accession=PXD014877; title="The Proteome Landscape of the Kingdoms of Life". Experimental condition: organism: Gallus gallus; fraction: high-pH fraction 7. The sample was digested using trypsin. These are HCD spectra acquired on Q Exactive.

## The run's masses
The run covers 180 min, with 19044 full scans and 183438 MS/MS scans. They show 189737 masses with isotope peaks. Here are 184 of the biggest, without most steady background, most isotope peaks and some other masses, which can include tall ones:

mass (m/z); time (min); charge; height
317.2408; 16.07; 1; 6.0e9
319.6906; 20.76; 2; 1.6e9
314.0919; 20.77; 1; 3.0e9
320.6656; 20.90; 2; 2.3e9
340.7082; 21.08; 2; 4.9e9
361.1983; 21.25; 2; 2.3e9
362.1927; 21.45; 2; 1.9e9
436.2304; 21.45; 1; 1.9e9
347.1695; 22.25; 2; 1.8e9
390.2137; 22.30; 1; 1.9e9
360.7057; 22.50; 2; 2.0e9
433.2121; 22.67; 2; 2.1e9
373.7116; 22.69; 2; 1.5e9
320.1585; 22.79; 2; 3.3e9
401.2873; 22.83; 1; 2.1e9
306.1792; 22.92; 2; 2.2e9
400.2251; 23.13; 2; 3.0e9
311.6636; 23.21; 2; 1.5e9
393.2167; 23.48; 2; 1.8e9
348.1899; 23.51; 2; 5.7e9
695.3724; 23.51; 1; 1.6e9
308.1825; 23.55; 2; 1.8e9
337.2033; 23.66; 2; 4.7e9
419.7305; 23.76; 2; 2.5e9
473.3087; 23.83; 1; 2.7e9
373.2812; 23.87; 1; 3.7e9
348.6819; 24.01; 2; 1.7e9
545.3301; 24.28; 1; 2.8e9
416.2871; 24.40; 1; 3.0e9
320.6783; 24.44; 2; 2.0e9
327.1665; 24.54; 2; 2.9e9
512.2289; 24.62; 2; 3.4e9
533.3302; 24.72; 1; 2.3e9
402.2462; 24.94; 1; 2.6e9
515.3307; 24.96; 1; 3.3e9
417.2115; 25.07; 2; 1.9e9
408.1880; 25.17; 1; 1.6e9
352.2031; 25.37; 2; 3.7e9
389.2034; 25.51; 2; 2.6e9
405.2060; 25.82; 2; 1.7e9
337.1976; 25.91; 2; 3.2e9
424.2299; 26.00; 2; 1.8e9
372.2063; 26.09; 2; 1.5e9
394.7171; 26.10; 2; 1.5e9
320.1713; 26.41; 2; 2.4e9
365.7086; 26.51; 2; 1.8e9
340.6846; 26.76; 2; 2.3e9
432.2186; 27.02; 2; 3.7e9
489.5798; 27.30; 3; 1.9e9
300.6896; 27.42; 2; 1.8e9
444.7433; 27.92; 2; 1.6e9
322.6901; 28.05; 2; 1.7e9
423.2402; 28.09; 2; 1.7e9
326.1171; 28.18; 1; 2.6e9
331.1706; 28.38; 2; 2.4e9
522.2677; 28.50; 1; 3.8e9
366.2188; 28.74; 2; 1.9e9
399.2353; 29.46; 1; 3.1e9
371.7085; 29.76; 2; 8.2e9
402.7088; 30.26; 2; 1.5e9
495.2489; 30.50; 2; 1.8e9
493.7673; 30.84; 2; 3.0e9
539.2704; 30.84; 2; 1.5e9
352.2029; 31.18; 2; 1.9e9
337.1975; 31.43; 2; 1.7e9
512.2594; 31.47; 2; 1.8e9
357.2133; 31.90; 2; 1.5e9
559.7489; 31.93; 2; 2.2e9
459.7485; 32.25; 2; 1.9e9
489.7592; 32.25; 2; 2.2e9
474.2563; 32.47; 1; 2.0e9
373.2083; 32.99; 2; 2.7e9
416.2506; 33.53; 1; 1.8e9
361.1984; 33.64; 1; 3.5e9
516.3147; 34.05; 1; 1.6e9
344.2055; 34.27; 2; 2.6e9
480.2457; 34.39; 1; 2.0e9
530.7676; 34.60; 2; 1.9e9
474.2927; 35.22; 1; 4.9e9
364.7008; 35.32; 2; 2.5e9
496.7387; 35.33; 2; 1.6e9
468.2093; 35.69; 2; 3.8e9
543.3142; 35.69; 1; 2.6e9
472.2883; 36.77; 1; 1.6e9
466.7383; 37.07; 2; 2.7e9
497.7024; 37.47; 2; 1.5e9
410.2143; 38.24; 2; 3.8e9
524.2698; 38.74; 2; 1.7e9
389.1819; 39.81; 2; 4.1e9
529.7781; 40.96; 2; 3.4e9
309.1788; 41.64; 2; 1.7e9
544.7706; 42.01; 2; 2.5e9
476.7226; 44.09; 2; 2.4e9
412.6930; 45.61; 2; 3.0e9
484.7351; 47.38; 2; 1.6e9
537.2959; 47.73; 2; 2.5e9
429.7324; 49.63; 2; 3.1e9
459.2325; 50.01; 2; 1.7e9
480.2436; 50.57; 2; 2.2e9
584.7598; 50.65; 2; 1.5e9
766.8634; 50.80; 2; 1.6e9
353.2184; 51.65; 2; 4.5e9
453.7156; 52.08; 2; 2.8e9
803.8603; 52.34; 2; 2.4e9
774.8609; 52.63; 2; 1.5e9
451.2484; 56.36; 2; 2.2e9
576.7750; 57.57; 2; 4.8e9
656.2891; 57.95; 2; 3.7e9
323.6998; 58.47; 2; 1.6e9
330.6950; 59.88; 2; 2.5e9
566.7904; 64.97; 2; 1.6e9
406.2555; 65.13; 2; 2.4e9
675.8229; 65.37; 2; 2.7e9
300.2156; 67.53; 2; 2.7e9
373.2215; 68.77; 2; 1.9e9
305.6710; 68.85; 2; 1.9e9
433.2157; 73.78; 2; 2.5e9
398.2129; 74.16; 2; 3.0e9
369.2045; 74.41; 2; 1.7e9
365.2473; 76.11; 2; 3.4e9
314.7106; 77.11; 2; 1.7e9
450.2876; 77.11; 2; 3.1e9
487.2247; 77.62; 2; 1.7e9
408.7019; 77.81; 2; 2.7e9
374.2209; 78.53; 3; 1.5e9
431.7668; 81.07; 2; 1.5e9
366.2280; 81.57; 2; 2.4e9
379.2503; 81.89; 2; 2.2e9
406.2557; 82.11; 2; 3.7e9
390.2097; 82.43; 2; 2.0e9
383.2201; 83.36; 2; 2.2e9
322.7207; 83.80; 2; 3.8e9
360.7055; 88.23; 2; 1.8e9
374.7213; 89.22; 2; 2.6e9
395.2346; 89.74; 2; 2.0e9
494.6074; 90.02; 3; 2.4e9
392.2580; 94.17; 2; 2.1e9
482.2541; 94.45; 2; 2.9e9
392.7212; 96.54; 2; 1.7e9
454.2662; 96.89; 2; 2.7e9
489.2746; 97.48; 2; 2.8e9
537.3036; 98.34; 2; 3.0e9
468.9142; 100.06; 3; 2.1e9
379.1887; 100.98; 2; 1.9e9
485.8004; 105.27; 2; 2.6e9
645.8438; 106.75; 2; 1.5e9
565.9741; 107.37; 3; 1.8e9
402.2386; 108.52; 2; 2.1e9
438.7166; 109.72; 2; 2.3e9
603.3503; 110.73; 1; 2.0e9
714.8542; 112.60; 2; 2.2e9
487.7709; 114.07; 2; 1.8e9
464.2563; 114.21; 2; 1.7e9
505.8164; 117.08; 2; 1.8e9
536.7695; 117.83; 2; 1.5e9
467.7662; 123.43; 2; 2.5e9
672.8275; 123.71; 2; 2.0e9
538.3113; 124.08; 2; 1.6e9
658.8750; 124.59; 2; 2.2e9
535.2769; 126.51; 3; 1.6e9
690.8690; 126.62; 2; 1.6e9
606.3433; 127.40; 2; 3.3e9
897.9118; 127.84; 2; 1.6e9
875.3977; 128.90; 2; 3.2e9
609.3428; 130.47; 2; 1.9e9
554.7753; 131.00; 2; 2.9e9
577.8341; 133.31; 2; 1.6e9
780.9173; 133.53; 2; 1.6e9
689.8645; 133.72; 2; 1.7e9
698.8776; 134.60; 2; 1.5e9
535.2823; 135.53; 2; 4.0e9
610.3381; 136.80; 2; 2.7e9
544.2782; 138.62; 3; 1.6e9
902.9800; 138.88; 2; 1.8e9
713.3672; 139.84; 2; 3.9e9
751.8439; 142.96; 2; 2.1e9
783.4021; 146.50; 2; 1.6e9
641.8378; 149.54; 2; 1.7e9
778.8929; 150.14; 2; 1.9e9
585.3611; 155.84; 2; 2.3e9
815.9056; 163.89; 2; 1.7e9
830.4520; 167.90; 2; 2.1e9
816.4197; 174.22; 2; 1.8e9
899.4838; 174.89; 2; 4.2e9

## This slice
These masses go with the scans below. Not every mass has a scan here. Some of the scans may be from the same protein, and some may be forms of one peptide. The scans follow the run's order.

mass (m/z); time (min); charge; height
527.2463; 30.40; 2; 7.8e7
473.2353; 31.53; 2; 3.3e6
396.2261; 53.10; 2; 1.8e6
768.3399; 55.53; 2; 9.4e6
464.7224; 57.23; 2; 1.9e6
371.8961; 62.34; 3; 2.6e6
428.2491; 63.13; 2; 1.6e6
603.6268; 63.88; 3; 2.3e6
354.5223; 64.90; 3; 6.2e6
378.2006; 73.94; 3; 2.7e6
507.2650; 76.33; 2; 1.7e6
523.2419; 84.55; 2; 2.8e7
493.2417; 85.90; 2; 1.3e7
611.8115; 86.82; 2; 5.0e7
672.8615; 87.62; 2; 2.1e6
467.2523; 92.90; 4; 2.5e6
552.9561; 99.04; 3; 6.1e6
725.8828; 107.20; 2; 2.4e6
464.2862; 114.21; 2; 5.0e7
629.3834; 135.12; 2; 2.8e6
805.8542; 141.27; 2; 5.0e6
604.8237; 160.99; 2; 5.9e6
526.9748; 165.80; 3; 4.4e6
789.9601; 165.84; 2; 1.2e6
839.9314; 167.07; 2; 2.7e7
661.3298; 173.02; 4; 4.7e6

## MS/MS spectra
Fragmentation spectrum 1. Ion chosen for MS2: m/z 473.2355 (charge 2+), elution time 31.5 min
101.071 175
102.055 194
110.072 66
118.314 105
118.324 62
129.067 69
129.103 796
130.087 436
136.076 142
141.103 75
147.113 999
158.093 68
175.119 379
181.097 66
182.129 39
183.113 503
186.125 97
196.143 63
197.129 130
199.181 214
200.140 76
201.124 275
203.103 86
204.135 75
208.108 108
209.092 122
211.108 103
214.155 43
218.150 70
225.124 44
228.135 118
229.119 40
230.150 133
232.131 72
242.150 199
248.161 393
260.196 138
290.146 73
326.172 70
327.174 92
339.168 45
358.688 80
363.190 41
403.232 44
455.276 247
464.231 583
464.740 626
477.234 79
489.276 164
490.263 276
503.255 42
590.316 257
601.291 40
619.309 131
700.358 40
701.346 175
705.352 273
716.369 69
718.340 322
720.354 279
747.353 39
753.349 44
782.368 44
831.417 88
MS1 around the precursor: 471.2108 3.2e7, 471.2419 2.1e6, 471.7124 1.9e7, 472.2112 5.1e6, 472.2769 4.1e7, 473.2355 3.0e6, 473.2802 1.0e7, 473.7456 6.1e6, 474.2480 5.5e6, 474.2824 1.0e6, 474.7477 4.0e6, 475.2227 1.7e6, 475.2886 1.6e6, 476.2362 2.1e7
Call: QPTESLDR (confident)
From: ribonuclease H (LOC121110417, A0A8V0YDF4)
Annotated peaks:
mz,ion
464.231,prec-18^2+
175.119,y1
720.354,y6
490.263,y4
102.055,imm(E)
101.071,a1
619.309,y5
209.092,b2-17
208.108,b2-18
290.146,y2
158.093,y1-17
403.232,y3
753.349,b7-18
601.291,y5-18

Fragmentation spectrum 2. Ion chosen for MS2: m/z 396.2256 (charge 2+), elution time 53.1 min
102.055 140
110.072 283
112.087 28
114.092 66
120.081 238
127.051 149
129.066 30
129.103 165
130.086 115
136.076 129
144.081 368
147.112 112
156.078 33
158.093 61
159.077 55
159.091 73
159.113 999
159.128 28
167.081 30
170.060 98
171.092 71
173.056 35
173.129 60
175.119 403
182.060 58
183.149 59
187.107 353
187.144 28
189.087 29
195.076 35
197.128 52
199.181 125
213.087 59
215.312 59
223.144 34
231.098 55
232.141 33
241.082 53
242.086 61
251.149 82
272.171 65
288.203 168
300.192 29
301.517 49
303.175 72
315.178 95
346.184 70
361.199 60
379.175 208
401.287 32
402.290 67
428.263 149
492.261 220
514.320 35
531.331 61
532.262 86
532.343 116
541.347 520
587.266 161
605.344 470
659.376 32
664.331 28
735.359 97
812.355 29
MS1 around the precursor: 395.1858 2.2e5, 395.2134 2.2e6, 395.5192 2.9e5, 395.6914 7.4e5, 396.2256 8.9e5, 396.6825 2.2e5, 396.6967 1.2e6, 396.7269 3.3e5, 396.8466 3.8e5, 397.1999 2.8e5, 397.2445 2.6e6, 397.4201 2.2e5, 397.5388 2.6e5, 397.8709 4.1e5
Call: SVLIM[Oxidation]GR (leaning)
From: Glutamine--fructose-6-phosphate aminotransferase [isomerizing] 1 (GFPT1, Q06210, Homo sapiens), if the peptide is right
Annotated peaks:
mz,ion
159.113,a2
541.347,y5-64
605.344,y5
175.119,y1
187.107,b2
492.261,y4
379.175,y3
428.263,y4-64
315.178,y3-64
303.175,y5^2+
158.093,y1-17
232.141,y2
300.192,b3
112.087,imm(R-17)

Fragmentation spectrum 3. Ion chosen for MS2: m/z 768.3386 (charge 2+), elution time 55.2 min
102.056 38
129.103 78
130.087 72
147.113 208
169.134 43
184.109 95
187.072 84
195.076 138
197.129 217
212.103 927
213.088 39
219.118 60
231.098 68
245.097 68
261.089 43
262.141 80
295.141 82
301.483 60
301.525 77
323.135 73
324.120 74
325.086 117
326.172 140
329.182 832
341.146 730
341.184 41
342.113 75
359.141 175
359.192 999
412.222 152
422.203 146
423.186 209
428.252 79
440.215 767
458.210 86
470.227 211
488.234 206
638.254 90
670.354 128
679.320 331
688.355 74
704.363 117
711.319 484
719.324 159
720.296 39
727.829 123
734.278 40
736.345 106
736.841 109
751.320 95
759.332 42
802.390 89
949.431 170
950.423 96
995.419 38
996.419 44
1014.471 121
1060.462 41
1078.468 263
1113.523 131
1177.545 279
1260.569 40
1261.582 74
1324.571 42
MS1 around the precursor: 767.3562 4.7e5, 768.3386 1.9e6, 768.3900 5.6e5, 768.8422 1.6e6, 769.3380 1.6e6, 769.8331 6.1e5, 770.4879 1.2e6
Call: NPM[Oxidation]VEM[Oxidation]NSIEPDK (confident)
From: Solute carrier family 2, facilitated glucose transporter member 3 (SLC2A3, P28568)
Annotated peaks:
mz,ion
359.192,y3
212.103,b2
711.319,y12^2+
679.320,y12-64^2+
1177.545,y10
1078.468,y9
470.227,y4-18
147.113,y1
488.234,y4
359.141,b3
949.431,y8
195.076,b2-17
670.354,y6-18
1014.471,y9-64
736.841,prec-64^2+ M+1
736.345,prec-64^2+
184.109,a2
802.390,y7
458.210,b4
295.141,b3-64
262.141,y2
129.103,y1-18
342.113,b3-17
688.355,y6
130.087,y1-17
245.097,internal PM[Oxidation]
759.332,prec-18^2+
1324.571,y11
341.184,y3-18
1060.462,y9-18
734.278,b6
213.088,internal PD
102.056,imm(E)

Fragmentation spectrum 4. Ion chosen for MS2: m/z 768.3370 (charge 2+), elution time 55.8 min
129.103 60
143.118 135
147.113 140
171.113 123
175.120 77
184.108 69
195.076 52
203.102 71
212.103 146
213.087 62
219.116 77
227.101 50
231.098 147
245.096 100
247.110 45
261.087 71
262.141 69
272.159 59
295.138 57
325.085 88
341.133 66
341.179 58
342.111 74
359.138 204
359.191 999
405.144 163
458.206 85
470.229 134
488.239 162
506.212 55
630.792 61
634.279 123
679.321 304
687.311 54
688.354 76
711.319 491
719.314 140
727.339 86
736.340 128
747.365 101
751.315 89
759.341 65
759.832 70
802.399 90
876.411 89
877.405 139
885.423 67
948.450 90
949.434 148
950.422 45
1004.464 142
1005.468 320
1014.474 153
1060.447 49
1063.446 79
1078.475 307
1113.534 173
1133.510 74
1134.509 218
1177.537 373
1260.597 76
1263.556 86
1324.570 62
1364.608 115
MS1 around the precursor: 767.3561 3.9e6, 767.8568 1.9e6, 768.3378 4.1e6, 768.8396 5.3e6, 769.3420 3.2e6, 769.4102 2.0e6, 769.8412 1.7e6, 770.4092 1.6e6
Same precursor as scan 3. The peaks in common include scan 3's y4, y6, y7, y8, y9, y10, y11 and y12^2+.
Call: NPM[Oxidation]VEM[Oxidation]NSIEPDK (confident)
From: Solute carrier family 2, facilitated glucose transporter member 3 (SLC2A3, P28568)
Annotated peaks:
mz,ion
359.191,y3
711.319,y12^2+
1177.537,y10
1078.475,y9
679.321,y12-64^2+
359.138,b3
488.239,y4
1014.474,y9-64
949.434,y8
212.103,b2
147.113,y1
470.229,y4-18
736.340,prec-64^2+
245.096,internal PM[Oxidation]
802.399,y7
458.206,b4
219.116,internal M[Oxidation]V-28
688.354,y6
342.111,b3-17
759.832,prec-17^2+
262.141,y2
184.108,a2
341.133,b3-18
759.341,prec-18^2+
213.087,internal PD
1324.570,y11
129.103,y1-18
341.179,y3-18
295.138,b3-64
195.076,b2-17
227.101,internal EP
1060.447,y9-18
247.110,internal M[Oxidation]V

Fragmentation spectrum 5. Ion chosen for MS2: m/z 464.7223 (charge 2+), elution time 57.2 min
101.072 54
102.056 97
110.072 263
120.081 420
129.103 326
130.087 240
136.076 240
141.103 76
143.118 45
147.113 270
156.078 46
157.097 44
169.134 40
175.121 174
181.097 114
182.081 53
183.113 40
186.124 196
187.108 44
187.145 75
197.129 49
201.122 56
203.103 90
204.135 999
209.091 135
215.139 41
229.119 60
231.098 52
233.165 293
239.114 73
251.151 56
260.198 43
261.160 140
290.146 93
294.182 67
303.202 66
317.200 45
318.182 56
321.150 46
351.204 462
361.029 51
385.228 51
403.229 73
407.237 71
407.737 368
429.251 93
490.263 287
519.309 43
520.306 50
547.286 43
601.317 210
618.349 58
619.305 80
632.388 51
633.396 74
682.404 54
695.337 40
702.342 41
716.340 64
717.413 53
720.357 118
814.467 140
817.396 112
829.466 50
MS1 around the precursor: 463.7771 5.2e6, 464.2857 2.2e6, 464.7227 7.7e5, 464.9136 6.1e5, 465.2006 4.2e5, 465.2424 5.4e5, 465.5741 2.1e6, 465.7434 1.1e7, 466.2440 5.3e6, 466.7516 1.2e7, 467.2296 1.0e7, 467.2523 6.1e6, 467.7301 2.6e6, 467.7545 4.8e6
Against scan 1, the neutral mass is about 17.03 Da lighter. The peaks in common include scan 1's y1, y2, y3, y4, y5 and y6.
Call: [Gln->pyro-Glu]-QPTESLDR (confident)
From: ribonuclease H (LOC121110417, A0A8V0YDF4)
Annotated peaks:
mz,ion
490.263,y4
175.121,y1
209.091,b2
720.357,y6
181.097,a2
817.396,y7
102.056,imm(E)
290.146,y2
619.305,y5
403.229,y3
101.072,imm(Q)
702.342,y6-18

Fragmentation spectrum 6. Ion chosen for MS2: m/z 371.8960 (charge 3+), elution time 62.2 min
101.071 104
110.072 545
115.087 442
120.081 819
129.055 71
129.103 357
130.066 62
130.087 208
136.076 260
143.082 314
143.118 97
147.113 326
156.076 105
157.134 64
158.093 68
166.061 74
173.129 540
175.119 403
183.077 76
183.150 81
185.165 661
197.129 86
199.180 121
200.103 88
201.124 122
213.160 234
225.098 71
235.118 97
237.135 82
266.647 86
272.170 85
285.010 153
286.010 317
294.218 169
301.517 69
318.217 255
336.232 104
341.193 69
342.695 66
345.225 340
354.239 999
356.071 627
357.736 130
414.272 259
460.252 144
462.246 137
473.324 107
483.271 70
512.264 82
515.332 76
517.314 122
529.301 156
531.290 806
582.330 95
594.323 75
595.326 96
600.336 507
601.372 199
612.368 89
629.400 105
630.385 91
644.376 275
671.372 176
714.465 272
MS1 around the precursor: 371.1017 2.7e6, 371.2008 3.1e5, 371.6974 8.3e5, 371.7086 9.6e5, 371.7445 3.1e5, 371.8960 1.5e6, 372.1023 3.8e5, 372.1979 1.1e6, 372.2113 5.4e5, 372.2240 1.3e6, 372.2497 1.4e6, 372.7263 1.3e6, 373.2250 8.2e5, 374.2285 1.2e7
Call: unidentified

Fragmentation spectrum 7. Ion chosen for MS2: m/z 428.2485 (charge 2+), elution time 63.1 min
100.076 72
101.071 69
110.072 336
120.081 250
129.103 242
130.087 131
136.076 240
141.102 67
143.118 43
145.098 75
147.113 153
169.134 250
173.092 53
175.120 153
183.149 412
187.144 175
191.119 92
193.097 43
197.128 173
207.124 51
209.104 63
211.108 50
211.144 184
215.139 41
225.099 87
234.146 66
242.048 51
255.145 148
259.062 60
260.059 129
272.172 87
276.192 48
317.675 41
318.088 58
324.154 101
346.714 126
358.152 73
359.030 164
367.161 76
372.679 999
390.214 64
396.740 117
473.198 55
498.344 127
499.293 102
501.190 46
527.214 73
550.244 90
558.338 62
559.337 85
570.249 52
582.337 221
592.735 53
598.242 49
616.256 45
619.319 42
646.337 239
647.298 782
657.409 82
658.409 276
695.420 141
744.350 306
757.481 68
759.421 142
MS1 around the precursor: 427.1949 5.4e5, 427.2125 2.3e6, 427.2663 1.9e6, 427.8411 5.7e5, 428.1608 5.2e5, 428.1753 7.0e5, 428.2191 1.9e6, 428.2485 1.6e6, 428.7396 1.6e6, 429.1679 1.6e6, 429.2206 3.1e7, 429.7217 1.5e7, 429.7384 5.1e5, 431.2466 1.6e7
Call: no reliable match

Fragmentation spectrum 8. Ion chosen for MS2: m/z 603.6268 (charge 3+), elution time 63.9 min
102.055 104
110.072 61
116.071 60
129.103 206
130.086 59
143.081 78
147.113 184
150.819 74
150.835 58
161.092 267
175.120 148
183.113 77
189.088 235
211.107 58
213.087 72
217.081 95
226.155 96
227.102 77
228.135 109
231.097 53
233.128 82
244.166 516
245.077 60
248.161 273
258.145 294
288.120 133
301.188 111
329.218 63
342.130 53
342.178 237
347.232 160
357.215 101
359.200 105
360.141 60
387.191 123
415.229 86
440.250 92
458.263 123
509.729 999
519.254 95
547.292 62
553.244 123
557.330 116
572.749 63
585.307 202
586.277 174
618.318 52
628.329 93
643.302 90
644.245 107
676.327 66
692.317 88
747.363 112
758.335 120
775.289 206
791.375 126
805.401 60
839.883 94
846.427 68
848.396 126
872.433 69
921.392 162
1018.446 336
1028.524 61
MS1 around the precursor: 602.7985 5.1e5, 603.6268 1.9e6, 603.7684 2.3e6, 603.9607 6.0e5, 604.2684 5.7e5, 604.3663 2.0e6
Call: LNTEGEHGVGEEPLAEK (fairly confident)
From: U5 small nuclear ribonucleoprotein TSSC4 (RCJMB04_16b6, Q5ZJS5)
Annotated peaks:
mz,ion
258.145,y2-18
129.103,y1-18
147.113,y1
791.375,y15^2+
848.396,y16^2+
553.244,b11-18^2+
557.330,y5
301.188,a3
228.135,b2
102.055,imm(E)
839.883,y16-17^2+
872.433,y8
676.327,y13^2+
110.072,imm(H)
1028.524,y10
130.086,y1-17
211.107,b2-17

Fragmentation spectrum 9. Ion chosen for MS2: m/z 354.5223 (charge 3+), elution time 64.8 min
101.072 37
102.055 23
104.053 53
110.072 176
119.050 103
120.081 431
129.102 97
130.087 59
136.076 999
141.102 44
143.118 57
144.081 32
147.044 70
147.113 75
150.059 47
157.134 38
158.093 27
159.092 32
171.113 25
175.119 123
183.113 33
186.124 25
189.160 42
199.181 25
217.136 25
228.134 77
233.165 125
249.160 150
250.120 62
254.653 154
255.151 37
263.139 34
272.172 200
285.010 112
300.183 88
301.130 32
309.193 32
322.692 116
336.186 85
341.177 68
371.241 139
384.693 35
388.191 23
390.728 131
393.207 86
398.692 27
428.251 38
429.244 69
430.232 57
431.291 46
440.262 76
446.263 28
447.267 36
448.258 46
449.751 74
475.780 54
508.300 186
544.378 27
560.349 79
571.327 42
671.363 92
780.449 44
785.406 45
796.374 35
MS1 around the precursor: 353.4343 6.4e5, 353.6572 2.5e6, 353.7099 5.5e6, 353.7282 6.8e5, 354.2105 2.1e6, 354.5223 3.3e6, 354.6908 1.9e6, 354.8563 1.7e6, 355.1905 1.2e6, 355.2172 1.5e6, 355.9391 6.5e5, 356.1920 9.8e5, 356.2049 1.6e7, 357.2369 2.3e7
Call: YLNYHVPR (confident)
From: Glutamine--fructose-6-phosphate aminotransferase [isomerizing] 1 (GFPT1, Q06210, Homo sapiens)
Annotated peaks:
mz,ion
136.076,imm(Y)
272.172,y2
508.300,y4
110.072,imm(H)
254.653,y4^2+
249.160,a2
371.241,y3
175.119,y1
671.363,y5
393.207,y6^2+
336.186,y5^2+
228.134,internal LN
449.751,y7^2+
785.406,y6
384.693,y6-17^2+
301.130,internal YH
158.093,y1-17
186.124,y3^2+

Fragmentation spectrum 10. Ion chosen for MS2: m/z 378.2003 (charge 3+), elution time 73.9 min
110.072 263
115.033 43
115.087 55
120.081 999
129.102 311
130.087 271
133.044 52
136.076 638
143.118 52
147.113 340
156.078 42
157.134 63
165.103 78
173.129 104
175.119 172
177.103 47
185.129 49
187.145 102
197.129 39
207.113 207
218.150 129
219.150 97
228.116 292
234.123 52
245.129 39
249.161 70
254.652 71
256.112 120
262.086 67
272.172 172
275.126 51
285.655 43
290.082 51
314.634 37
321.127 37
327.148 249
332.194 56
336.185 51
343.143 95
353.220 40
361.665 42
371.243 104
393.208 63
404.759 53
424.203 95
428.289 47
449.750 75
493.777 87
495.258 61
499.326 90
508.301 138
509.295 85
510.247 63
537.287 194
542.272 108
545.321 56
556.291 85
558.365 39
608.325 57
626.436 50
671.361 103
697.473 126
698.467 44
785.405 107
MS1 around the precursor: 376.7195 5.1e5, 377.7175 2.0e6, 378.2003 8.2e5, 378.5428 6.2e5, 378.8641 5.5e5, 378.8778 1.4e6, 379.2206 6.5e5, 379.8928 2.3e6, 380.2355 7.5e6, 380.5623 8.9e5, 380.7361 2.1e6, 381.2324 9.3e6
Against scan 9, this peptide measures about 71.03 Da heavier. The peaks in common include scan 9's y3, y4, y4^2+, y5, y5^2+, y6, y6^2+ and y7^2+.
Call: AYLNYHVPR (confident)
From: Glutamine--fructose-6-phosphate aminotransferase [isomerizing] 1 (GFPT1, Q06210, Homo sapiens)
Annotated peaks:
mz,ion
136.076,imm(Y)
110.072,imm(H)
207.113,a2
175.119,y1
272.172,y2
508.301,y4
785.405,y6
371.243,y3
671.361,y5
449.750,y7^2+
254.652,y4^2+
393.208,y6^2+
336.185,y5^2+

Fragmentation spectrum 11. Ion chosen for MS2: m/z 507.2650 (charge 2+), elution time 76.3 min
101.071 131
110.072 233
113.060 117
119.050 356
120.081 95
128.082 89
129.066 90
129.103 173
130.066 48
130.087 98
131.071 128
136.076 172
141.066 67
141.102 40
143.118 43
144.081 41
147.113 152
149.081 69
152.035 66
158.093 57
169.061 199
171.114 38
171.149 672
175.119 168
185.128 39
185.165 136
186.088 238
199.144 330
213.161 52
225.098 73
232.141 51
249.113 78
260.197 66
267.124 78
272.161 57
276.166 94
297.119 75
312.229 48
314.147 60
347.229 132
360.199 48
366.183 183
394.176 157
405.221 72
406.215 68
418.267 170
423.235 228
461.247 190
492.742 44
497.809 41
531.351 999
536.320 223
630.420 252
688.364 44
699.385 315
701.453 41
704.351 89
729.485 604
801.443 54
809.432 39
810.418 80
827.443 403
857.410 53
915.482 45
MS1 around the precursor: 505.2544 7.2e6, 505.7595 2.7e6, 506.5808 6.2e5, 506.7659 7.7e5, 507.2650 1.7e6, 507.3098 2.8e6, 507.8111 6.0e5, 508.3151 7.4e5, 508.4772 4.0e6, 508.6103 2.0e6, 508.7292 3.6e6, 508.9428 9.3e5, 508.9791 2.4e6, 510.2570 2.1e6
Call: GQQYLFTR via the M+1 peak (confident)
From: ribonuclease H (LOC121110417, A0A8V0YDF4)
Annotated peaks:
mz,ion
827.443,y6
699.385,y5
186.088,b2
423.235,y3
536.320,y4
169.061,b2-17
136.076,imm(Y)
175.119,y1
101.071,imm(Q)
120.081,imm(F)
276.166,y2
810.418,y6-17
297.119,b3-17
405.221,y3-18
314.147,b3
158.093,a2
809.432,y6-18

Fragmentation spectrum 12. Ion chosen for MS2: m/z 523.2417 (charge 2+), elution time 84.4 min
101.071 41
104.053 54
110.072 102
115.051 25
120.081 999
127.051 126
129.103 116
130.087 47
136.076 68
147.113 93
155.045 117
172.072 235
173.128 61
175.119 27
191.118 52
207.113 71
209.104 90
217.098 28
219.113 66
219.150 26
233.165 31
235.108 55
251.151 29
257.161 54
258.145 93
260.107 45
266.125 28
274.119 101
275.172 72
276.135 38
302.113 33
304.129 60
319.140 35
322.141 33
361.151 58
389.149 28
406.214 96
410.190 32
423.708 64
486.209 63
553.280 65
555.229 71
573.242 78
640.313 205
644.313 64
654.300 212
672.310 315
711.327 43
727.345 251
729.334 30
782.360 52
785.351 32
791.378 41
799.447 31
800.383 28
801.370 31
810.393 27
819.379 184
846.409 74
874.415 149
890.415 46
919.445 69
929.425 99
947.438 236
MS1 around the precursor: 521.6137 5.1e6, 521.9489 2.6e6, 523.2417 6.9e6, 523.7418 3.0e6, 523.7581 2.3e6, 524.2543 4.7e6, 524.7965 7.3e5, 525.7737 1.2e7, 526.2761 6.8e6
Call: GNFSSFMQK (confident)
From: Glutamine--fructose-6-phosphate aminotransferase [isomerizing] 1 (GFPT1, Q06210, Homo sapiens)
Annotated peaks:
mz,ion
120.081,imm(F)
727.345,y6
172.072,b2
640.313,y5
874.415,y7
155.045,b2-17
129.103,y1-18
406.214,y3
258.145,y2-17
147.113,y1
275.172,y2
207.113,internal FS-28
553.280,y4
304.129,internal FSS-18
235.108,internal FS
104.053,imm(M)
257.161,y2-18
130.087,y1-17
260.107,internal MQ
101.071,imm(Q)
319.140,b3
302.113,b3-17
322.141,internal FSS
217.098,internal FS-18
389.149,b4-17

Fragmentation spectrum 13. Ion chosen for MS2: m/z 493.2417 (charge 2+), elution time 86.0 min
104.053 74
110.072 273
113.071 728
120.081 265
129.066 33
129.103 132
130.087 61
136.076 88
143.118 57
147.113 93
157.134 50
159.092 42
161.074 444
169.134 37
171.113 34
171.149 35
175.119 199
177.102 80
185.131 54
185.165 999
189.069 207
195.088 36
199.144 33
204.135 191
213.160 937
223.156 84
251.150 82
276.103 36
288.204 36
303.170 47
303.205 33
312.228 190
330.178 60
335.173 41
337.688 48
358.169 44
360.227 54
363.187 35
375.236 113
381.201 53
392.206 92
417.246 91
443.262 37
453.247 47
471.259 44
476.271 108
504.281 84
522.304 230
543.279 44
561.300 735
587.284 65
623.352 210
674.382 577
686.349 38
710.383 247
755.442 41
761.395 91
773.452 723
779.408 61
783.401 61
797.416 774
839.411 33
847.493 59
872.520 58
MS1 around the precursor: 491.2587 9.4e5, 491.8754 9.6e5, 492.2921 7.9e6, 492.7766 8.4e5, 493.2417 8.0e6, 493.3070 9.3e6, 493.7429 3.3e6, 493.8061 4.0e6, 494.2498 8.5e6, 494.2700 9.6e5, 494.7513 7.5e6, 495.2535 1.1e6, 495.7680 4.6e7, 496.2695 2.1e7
Call: GMSSTFSLR (confident)
From: U5 small nuclear ribonucleoprotein TSSC4 (RCJMB04_16b6, Q5ZJS5)
Annotated peaks:
mz,ion
797.416,y7
161.074,a2
120.081,imm(F)
710.383,y6
522.304,y4
623.352,y5
189.069,b2
175.119,y1
375.236,y3
104.053,imm(M)
779.408,y7-18
276.103,b3
288.204,y2
Another precursor seems to contribute: IVVLGSGGVGK (2+, m/z 493.31): y1 147.113, y2 204.135, b2 213.160, y3 303.205, b3 312.228, y4 360.227, y5 417.246, y6 504.281, y7 561.300, y8 674.382, y9 773.452, y10 872.520

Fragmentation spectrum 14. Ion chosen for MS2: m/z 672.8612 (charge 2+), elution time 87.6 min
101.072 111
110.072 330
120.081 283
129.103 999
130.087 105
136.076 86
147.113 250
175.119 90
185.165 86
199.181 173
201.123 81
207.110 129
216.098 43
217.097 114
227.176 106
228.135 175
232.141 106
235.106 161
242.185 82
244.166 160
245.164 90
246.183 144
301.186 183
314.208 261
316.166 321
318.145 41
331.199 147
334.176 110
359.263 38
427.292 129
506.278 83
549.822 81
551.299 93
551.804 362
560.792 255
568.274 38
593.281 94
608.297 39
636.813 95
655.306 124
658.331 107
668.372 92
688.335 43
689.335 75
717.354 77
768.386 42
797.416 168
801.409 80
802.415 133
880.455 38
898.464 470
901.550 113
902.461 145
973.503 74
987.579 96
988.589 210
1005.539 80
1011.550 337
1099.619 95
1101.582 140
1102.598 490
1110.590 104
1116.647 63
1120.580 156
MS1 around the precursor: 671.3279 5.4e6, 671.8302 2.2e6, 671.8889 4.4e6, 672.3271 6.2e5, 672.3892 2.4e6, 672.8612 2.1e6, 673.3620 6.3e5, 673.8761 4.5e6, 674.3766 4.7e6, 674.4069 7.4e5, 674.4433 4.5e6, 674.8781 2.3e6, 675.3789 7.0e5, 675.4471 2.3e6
Call: FSVLTETHVSPK (confident)
From: LysM and putative peptidoglycan-binding domain-containing protein 3 (LYSMD3, Q5ZKK0)
Annotated peaks:
mz,ion
129.103,y1-18
898.464,y8
1011.550,y9
110.072,imm(H)
316.166,b3-18
120.081,imm(F)
314.208,internal VLT
147.113,y1
797.416,y7
235.106,b2
244.166,y2
331.199,y3
207.110,a2
217.097,b2-18
334.176,b3
130.087,y1-17
668.372,y6
506.278,y9^2+
880.455,y8-18

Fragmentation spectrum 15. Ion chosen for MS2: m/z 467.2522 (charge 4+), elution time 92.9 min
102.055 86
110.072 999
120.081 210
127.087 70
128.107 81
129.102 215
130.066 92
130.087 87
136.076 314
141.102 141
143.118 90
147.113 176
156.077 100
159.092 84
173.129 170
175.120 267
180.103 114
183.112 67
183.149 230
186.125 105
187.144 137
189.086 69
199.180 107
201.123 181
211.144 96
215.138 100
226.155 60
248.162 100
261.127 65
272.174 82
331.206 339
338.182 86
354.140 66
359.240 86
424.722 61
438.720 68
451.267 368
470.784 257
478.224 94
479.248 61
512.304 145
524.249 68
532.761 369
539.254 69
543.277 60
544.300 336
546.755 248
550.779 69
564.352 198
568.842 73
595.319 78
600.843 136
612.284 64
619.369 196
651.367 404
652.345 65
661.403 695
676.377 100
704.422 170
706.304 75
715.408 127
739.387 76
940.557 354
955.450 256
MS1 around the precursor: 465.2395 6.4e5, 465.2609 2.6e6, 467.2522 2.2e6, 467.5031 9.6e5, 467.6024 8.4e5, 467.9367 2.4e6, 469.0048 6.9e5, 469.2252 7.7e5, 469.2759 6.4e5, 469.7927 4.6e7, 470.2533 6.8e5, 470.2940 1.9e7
Call: SEHK[Carbamidomethyl]LSTDHIPILYR (leaning)
From: Glutamine--fructose-6-phosphate aminotransferase [isomerizing] 1 (GFPT1, Q06210, Homo sapiens), if the peptide is right
Annotated peaks:
mz,ion
110.072,imm(H)
661.403,y5
451.267,y3
331.206,y5^2+
136.076,imm(Y)
175.120,y1
955.450,b8
546.755,b9^2+
183.149,internal IP-28
564.352,y4
201.123,internal LS
173.129,internal LS-28
211.144,internal IP
478.224,b8^2+
102.055,imm(E)
338.182,y2
539.254,b4
189.086,a2
183.112,internal LS-18
354.140,b3
261.127,b4-18^2+
652.345,b5

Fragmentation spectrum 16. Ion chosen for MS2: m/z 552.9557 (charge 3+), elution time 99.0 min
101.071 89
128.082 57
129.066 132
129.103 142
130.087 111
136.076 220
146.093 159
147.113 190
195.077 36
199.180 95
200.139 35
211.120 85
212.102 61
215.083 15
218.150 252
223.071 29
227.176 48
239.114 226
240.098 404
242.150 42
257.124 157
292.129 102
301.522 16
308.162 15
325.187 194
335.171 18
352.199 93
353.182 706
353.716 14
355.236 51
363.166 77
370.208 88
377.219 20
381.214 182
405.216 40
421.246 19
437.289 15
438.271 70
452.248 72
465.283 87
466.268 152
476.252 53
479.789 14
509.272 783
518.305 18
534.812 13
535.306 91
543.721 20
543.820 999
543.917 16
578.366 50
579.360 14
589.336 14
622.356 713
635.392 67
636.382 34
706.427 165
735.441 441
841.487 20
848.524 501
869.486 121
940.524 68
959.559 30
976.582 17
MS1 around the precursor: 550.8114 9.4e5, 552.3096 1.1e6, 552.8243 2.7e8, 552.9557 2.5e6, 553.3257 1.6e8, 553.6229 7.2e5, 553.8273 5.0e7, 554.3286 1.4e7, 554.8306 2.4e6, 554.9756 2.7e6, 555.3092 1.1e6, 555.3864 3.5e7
Call: no peptide assigned

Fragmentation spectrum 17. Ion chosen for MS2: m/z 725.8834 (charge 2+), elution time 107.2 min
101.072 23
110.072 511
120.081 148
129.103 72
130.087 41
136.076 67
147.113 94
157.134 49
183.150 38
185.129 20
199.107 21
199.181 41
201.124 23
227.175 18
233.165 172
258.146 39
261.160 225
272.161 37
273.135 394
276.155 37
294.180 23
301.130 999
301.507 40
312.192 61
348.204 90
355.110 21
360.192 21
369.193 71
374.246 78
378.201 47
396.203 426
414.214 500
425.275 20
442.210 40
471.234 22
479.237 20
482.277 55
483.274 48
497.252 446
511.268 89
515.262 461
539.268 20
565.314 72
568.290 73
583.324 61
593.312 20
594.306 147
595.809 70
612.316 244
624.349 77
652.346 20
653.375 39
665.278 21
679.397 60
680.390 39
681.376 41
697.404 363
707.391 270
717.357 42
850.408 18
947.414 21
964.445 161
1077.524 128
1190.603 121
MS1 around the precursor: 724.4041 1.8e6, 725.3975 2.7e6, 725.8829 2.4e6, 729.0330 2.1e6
Call: FLLINK[Carbamidomethyl]MEEEK (leaning)
From: Solute carrier family 2, facilitated glucose transporter member 3 (SLC2A3, P28568), if the peptide is right
Annotated peaks:
mz,ion
261.160,b2
233.165,a2
964.445,y7
120.081,imm(F)
1077.524,y8
1190.603,y9
147.113,y1
374.246,b3
129.103,y1-18
595.809,y9^2+
130.087,y1-17
258.146,y2-18
276.155,y2
947.414,y7-17
665.278,y5
652.346,y10^2+
539.268,y8^2+
850.408,y6

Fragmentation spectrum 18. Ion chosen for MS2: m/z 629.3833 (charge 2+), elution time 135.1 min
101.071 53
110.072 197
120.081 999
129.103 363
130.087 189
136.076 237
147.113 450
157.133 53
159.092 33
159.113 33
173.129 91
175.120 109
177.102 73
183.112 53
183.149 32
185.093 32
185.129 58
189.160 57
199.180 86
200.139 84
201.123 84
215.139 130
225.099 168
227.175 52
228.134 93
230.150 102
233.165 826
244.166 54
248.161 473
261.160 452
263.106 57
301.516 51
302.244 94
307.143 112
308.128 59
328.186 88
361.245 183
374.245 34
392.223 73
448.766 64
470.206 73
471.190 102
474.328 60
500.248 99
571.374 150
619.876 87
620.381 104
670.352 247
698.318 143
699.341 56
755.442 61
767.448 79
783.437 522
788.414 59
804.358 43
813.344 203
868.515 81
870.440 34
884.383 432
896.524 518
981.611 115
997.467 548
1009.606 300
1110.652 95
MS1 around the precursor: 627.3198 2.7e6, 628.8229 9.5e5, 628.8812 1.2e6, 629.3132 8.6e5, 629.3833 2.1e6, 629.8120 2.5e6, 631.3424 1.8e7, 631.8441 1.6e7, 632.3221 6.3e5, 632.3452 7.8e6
Call: DRLDGIILLTK via the M+1 peak (confident)
From: LysM and putative peptidoglycan-binding domain-containing protein 3 (LYSMD3, Q5ZKK0)
Annotated peaks:
mz,ion
783.437,b7
896.524,b8
248.161,y2
147.113,y1
129.103,y1-18
1009.606,b9
670.352,b6
130.087,y1-17
361.245,y3
571.374,y10^2+
981.611,a9
620.381,prec-18^2+ M+1
230.150,y2-18
500.248,b4
1110.652,b10
619.876,prec-18^2+
392.223,b7^2+
448.766,b8^2+
755.442,a7
474.328,y4

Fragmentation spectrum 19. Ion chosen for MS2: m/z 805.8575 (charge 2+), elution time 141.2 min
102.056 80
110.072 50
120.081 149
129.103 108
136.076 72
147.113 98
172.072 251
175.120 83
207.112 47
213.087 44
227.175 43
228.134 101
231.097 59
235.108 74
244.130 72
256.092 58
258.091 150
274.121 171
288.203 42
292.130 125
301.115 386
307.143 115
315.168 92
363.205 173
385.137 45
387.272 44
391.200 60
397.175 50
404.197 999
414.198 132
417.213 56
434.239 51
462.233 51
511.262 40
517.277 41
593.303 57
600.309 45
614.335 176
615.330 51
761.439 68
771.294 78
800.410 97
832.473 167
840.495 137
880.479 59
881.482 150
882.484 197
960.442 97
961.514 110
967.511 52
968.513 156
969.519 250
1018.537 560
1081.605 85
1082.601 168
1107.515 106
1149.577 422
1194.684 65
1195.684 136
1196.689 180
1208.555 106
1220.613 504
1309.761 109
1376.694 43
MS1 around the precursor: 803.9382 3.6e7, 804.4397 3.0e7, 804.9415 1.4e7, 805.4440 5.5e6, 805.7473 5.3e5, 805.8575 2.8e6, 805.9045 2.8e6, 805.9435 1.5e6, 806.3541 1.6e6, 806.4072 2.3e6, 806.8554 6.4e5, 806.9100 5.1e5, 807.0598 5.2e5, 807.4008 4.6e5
Call: GDTETFC[Carbamidomethyl]WPIPC[Carbamidomethyl]K (fairly confident)
From: ribonuclease H (LOC121110417, A0A8V0YDF4)
Annotated peaks:
mz,ion
404.197,y3
614.335,y5
120.081,imm(F)
307.143,y2
129.103,y1-18
1107.515,y8
1208.555,y9
147.113,y1
960.442,y7
800.410,y6
102.056,imm(E)
256.092,b3-18
385.137,b4-18
517.277,y4

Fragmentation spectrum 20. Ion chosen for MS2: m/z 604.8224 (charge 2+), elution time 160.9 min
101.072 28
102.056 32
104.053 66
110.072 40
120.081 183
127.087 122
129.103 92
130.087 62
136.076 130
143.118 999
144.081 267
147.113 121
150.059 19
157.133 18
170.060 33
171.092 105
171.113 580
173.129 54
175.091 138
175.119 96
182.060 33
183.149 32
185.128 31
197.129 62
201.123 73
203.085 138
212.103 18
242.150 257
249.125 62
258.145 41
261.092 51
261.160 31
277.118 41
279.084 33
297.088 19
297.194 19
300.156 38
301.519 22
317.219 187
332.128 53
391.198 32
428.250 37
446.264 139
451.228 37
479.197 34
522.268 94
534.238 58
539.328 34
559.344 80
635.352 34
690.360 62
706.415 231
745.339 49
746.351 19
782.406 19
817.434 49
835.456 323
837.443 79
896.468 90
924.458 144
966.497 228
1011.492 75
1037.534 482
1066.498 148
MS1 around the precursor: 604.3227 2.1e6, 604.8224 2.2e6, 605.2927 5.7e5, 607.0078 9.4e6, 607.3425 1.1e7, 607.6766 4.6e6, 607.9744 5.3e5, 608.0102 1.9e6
Call: AVAMEFLEGLK via the M+1 peak (confident)
From: U5 small nuclear ribonucleoprotein TSSC4 (RCJMB04_16b6, Q5ZJS5)
Annotated peaks:
mz,ion
143.118,a2
171.113,b2
1037.534,y9
835.456,y7
242.150,b3
706.415,y6
966.497,y8
317.219,y3
120.081,imm(F)
446.264,y4
203.085,internal AM
175.091,internal AM-28
147.113,y1
129.103,y1-18
559.344,y5
104.053,imm(M)
130.087,y1-17
249.125,internal EF-28
332.128,internal AME
261.092,internal ME
277.118,internal EF
300.156,internal LEG
428.250,y4-18
479.197,internal AMEF
102.056,imm(E)
261.160,internal FL

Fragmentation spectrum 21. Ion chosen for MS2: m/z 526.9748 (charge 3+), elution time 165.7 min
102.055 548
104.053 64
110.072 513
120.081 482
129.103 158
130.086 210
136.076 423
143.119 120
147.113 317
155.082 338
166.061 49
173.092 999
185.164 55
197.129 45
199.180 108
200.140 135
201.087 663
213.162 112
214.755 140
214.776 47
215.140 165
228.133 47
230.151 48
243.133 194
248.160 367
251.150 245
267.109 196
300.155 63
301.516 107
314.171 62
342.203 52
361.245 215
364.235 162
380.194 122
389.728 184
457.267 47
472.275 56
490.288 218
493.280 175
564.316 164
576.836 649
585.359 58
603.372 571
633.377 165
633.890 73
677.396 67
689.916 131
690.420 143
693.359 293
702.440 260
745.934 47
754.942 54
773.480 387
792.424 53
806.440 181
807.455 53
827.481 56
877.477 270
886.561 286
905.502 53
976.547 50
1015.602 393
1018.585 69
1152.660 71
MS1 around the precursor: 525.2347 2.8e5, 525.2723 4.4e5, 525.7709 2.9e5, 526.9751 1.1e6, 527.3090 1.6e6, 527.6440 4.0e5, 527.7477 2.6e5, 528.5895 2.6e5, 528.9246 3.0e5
Call: AEILHEIAVLELTK (confident)
From: Serine/threonine-protein kinase 17B (STK17B, Q5ZM34)
Annotated peaks:
mz,ion
173.092,a2
201.087,b2
576.836,y10^2+
603.372,y5
102.055,imm(E)
110.072,imm(H)
1015.602,y9
773.480,y7
248.160,y2
147.113,y1
693.359,b6
886.561,y8
877.477,b8
702.440,y6
251.150,internal LH
490.288,y4
361.245,y3
130.086,y1-17
267.109,internal HE
243.133,internal EI
806.440,b7
493.280,internal EILH
633.377,y11^2+
215.140,internal LT
564.316,b5
364.235,internal ILH
129.103,y1-18
690.420,y12^2+ M+1
689.916,y12^2+
380.194,internal LHE
213.162,internal VL
1152.660,y10
314.171,b3
585.359,y5-18
472.275,y4-18
185.164,internal VL-28
342.203,internal VLE
976.547,b9
230.151,y2-18
745.934,y13-17^2+
457.267,internal LELT
197.129,internal LT-18

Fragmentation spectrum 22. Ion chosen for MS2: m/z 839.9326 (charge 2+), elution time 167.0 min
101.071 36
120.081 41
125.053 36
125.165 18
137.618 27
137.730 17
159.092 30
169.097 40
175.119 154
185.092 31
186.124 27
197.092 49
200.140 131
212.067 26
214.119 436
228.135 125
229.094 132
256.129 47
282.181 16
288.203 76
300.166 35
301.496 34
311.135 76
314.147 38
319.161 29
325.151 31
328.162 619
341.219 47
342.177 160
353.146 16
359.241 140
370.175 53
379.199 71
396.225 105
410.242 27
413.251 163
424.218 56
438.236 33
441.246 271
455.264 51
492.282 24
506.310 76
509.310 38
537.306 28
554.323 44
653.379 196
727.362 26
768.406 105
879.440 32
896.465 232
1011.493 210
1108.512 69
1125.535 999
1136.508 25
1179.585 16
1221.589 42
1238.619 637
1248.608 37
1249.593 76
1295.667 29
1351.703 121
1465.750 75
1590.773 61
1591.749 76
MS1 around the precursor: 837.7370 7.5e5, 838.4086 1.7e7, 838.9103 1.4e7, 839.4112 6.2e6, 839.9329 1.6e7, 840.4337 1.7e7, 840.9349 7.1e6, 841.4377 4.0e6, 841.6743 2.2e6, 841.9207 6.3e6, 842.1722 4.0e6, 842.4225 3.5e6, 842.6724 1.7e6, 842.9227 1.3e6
Call: VNNLINDQDFFALR (confident)
From: LysM and putative peptidoglycan-binding domain-containing protein 3 (LYSMD3, Q5ZKK0)
Annotated peaks:
mz,ion
1125.535,y9
1238.619,y10
328.162,b3
214.119,b2
441.246,b4
896.465,y7
1011.493,y8
653.379,y5
413.251,a4
342.177,internal NNL
175.119,y1
359.241,y3
229.094,internal NN
200.140,internal NL-28
228.135,internal NL
1351.703,y11
768.406,y6
506.310,y4
311.135,b3-17
288.203,y2
1465.750,y12
1108.512,y9-17
424.218,b4-17
455.264,internal NNLI
197.092,b2-17
341.219,internal NLI
1221.589,y10-17
120.081,imm(F)
101.071,imm(Q)
300.166,a3
879.440,y7-17
537.306,b5-17
186.124,a2

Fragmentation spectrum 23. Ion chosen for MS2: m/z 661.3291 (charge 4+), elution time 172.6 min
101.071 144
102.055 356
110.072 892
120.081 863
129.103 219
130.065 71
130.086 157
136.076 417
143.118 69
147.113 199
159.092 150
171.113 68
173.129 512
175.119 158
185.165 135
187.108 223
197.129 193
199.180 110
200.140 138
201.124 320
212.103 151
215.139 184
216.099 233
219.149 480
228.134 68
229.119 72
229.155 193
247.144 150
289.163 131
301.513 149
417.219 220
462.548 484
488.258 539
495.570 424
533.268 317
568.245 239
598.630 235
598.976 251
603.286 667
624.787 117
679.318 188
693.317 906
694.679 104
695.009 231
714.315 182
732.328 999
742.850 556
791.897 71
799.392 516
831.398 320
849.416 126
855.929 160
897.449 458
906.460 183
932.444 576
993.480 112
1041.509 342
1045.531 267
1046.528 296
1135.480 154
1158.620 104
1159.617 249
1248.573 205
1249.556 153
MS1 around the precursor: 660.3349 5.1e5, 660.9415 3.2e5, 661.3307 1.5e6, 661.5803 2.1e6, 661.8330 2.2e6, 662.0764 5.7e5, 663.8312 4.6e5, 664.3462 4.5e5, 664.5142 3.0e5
Call: not identified

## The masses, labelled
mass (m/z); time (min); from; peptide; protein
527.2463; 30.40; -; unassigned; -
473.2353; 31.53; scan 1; QPTESLDR; ribonuclease H (A0A8V0YDF4)
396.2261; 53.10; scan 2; SVLIM[Oxidation]GR (uncertain); GFPT1, if the peptide is right
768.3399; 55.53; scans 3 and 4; NPM[Oxidation]VEM[Oxidation]NSIEPDK; SLC2A3
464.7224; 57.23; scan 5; [Gln->pyro-Glu]-QPTESLDR; ribonuclease H (A0A8V0YDF4)
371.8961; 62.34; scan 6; unassigned; -
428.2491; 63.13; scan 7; unassigned; -
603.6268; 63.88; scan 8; LNTEGEHGVGEEPLAEK; U5 small nuclear ribonucleoprotein TSSC4 (Q5ZJS5)
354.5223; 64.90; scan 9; YLNYHVPR; GFPT1
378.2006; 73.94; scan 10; AYLNYHVPR; GFPT1
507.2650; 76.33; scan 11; GQQYLFTR via the M+1 peak; ribonuclease H (A0A8V0YDF4)
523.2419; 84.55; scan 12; GNFSSFMQK; GFPT1
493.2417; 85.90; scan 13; GMSSTFSLR; U5 small nuclear ribonucleoprotein TSSC4 (Q5ZJS5)
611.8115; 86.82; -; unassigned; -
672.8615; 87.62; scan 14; FSVLTETHVSPK; LYSMD3
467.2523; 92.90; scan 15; SEHK[Carbamidomethyl]LSTDHIPILYR (uncertain); GFPT1, if the peptide is right
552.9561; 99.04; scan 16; unassigned; -
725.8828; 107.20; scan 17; FLLINK[Carbamidomethyl]MEEEK (uncertain); SLC2A3, if the peptide is right
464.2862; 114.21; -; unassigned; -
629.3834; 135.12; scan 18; DRLDGIILLTK via the M+1 peak; LYSMD3
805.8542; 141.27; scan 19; GDTETFC[Carbamidomethyl]WPIPC[Carbamidomethyl]K; ribonuclease H (A0A8V0YDF4)
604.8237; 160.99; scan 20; AVAMEFLEGLK via the M+1 peak; U5 small nuclear ribonucleoprotein TSSC4 (Q5ZJS5)
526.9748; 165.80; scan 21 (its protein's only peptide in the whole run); AEILHEIAVLELTK; STK17B (rests on one peptide)
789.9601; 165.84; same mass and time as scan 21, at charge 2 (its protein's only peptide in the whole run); AEILHEIAVLELTK; STK17B (rests on one peptide)
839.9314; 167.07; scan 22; VNNLINDQDFFALR; LYSMD3
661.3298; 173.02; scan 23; unassigned; -

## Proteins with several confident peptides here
- Scans 1, 5, 11 and 19: 3 peptides of ribonuclease H (LOC121110417, A0A8V0YDF4). These scans cover residues 125-132, 174-181 and 440-452 of its 885 residues.
- Scans 8, 13 and 20: 3 peptides of U5 small nuclear ribonucleoprotein TSSC4 (RCJMB04_16b6, Q5ZJS5). These scans cover residues 87-95, 186-196 and 297-313 of its 340 residues.
- Scans 9, 10 and 12: 3 peptides of Glutamine--fructose-6-phosphate aminotransferase [isomerizing] 1 (GFPT1, Q06210, Homo sapiens). These scans cover residues 6-14 and 337-345 of its 699 residues. Scans 2 and 15 may belong here too.
- Scans 14, 18 and 22: 3 peptides of LysM and putative peptidoglycan-binding domain-containing protein 3 (LYSMD3, Q5ZKK0). These scans cover residues 56-66, 91-104 and 113-124 of its 300 residues.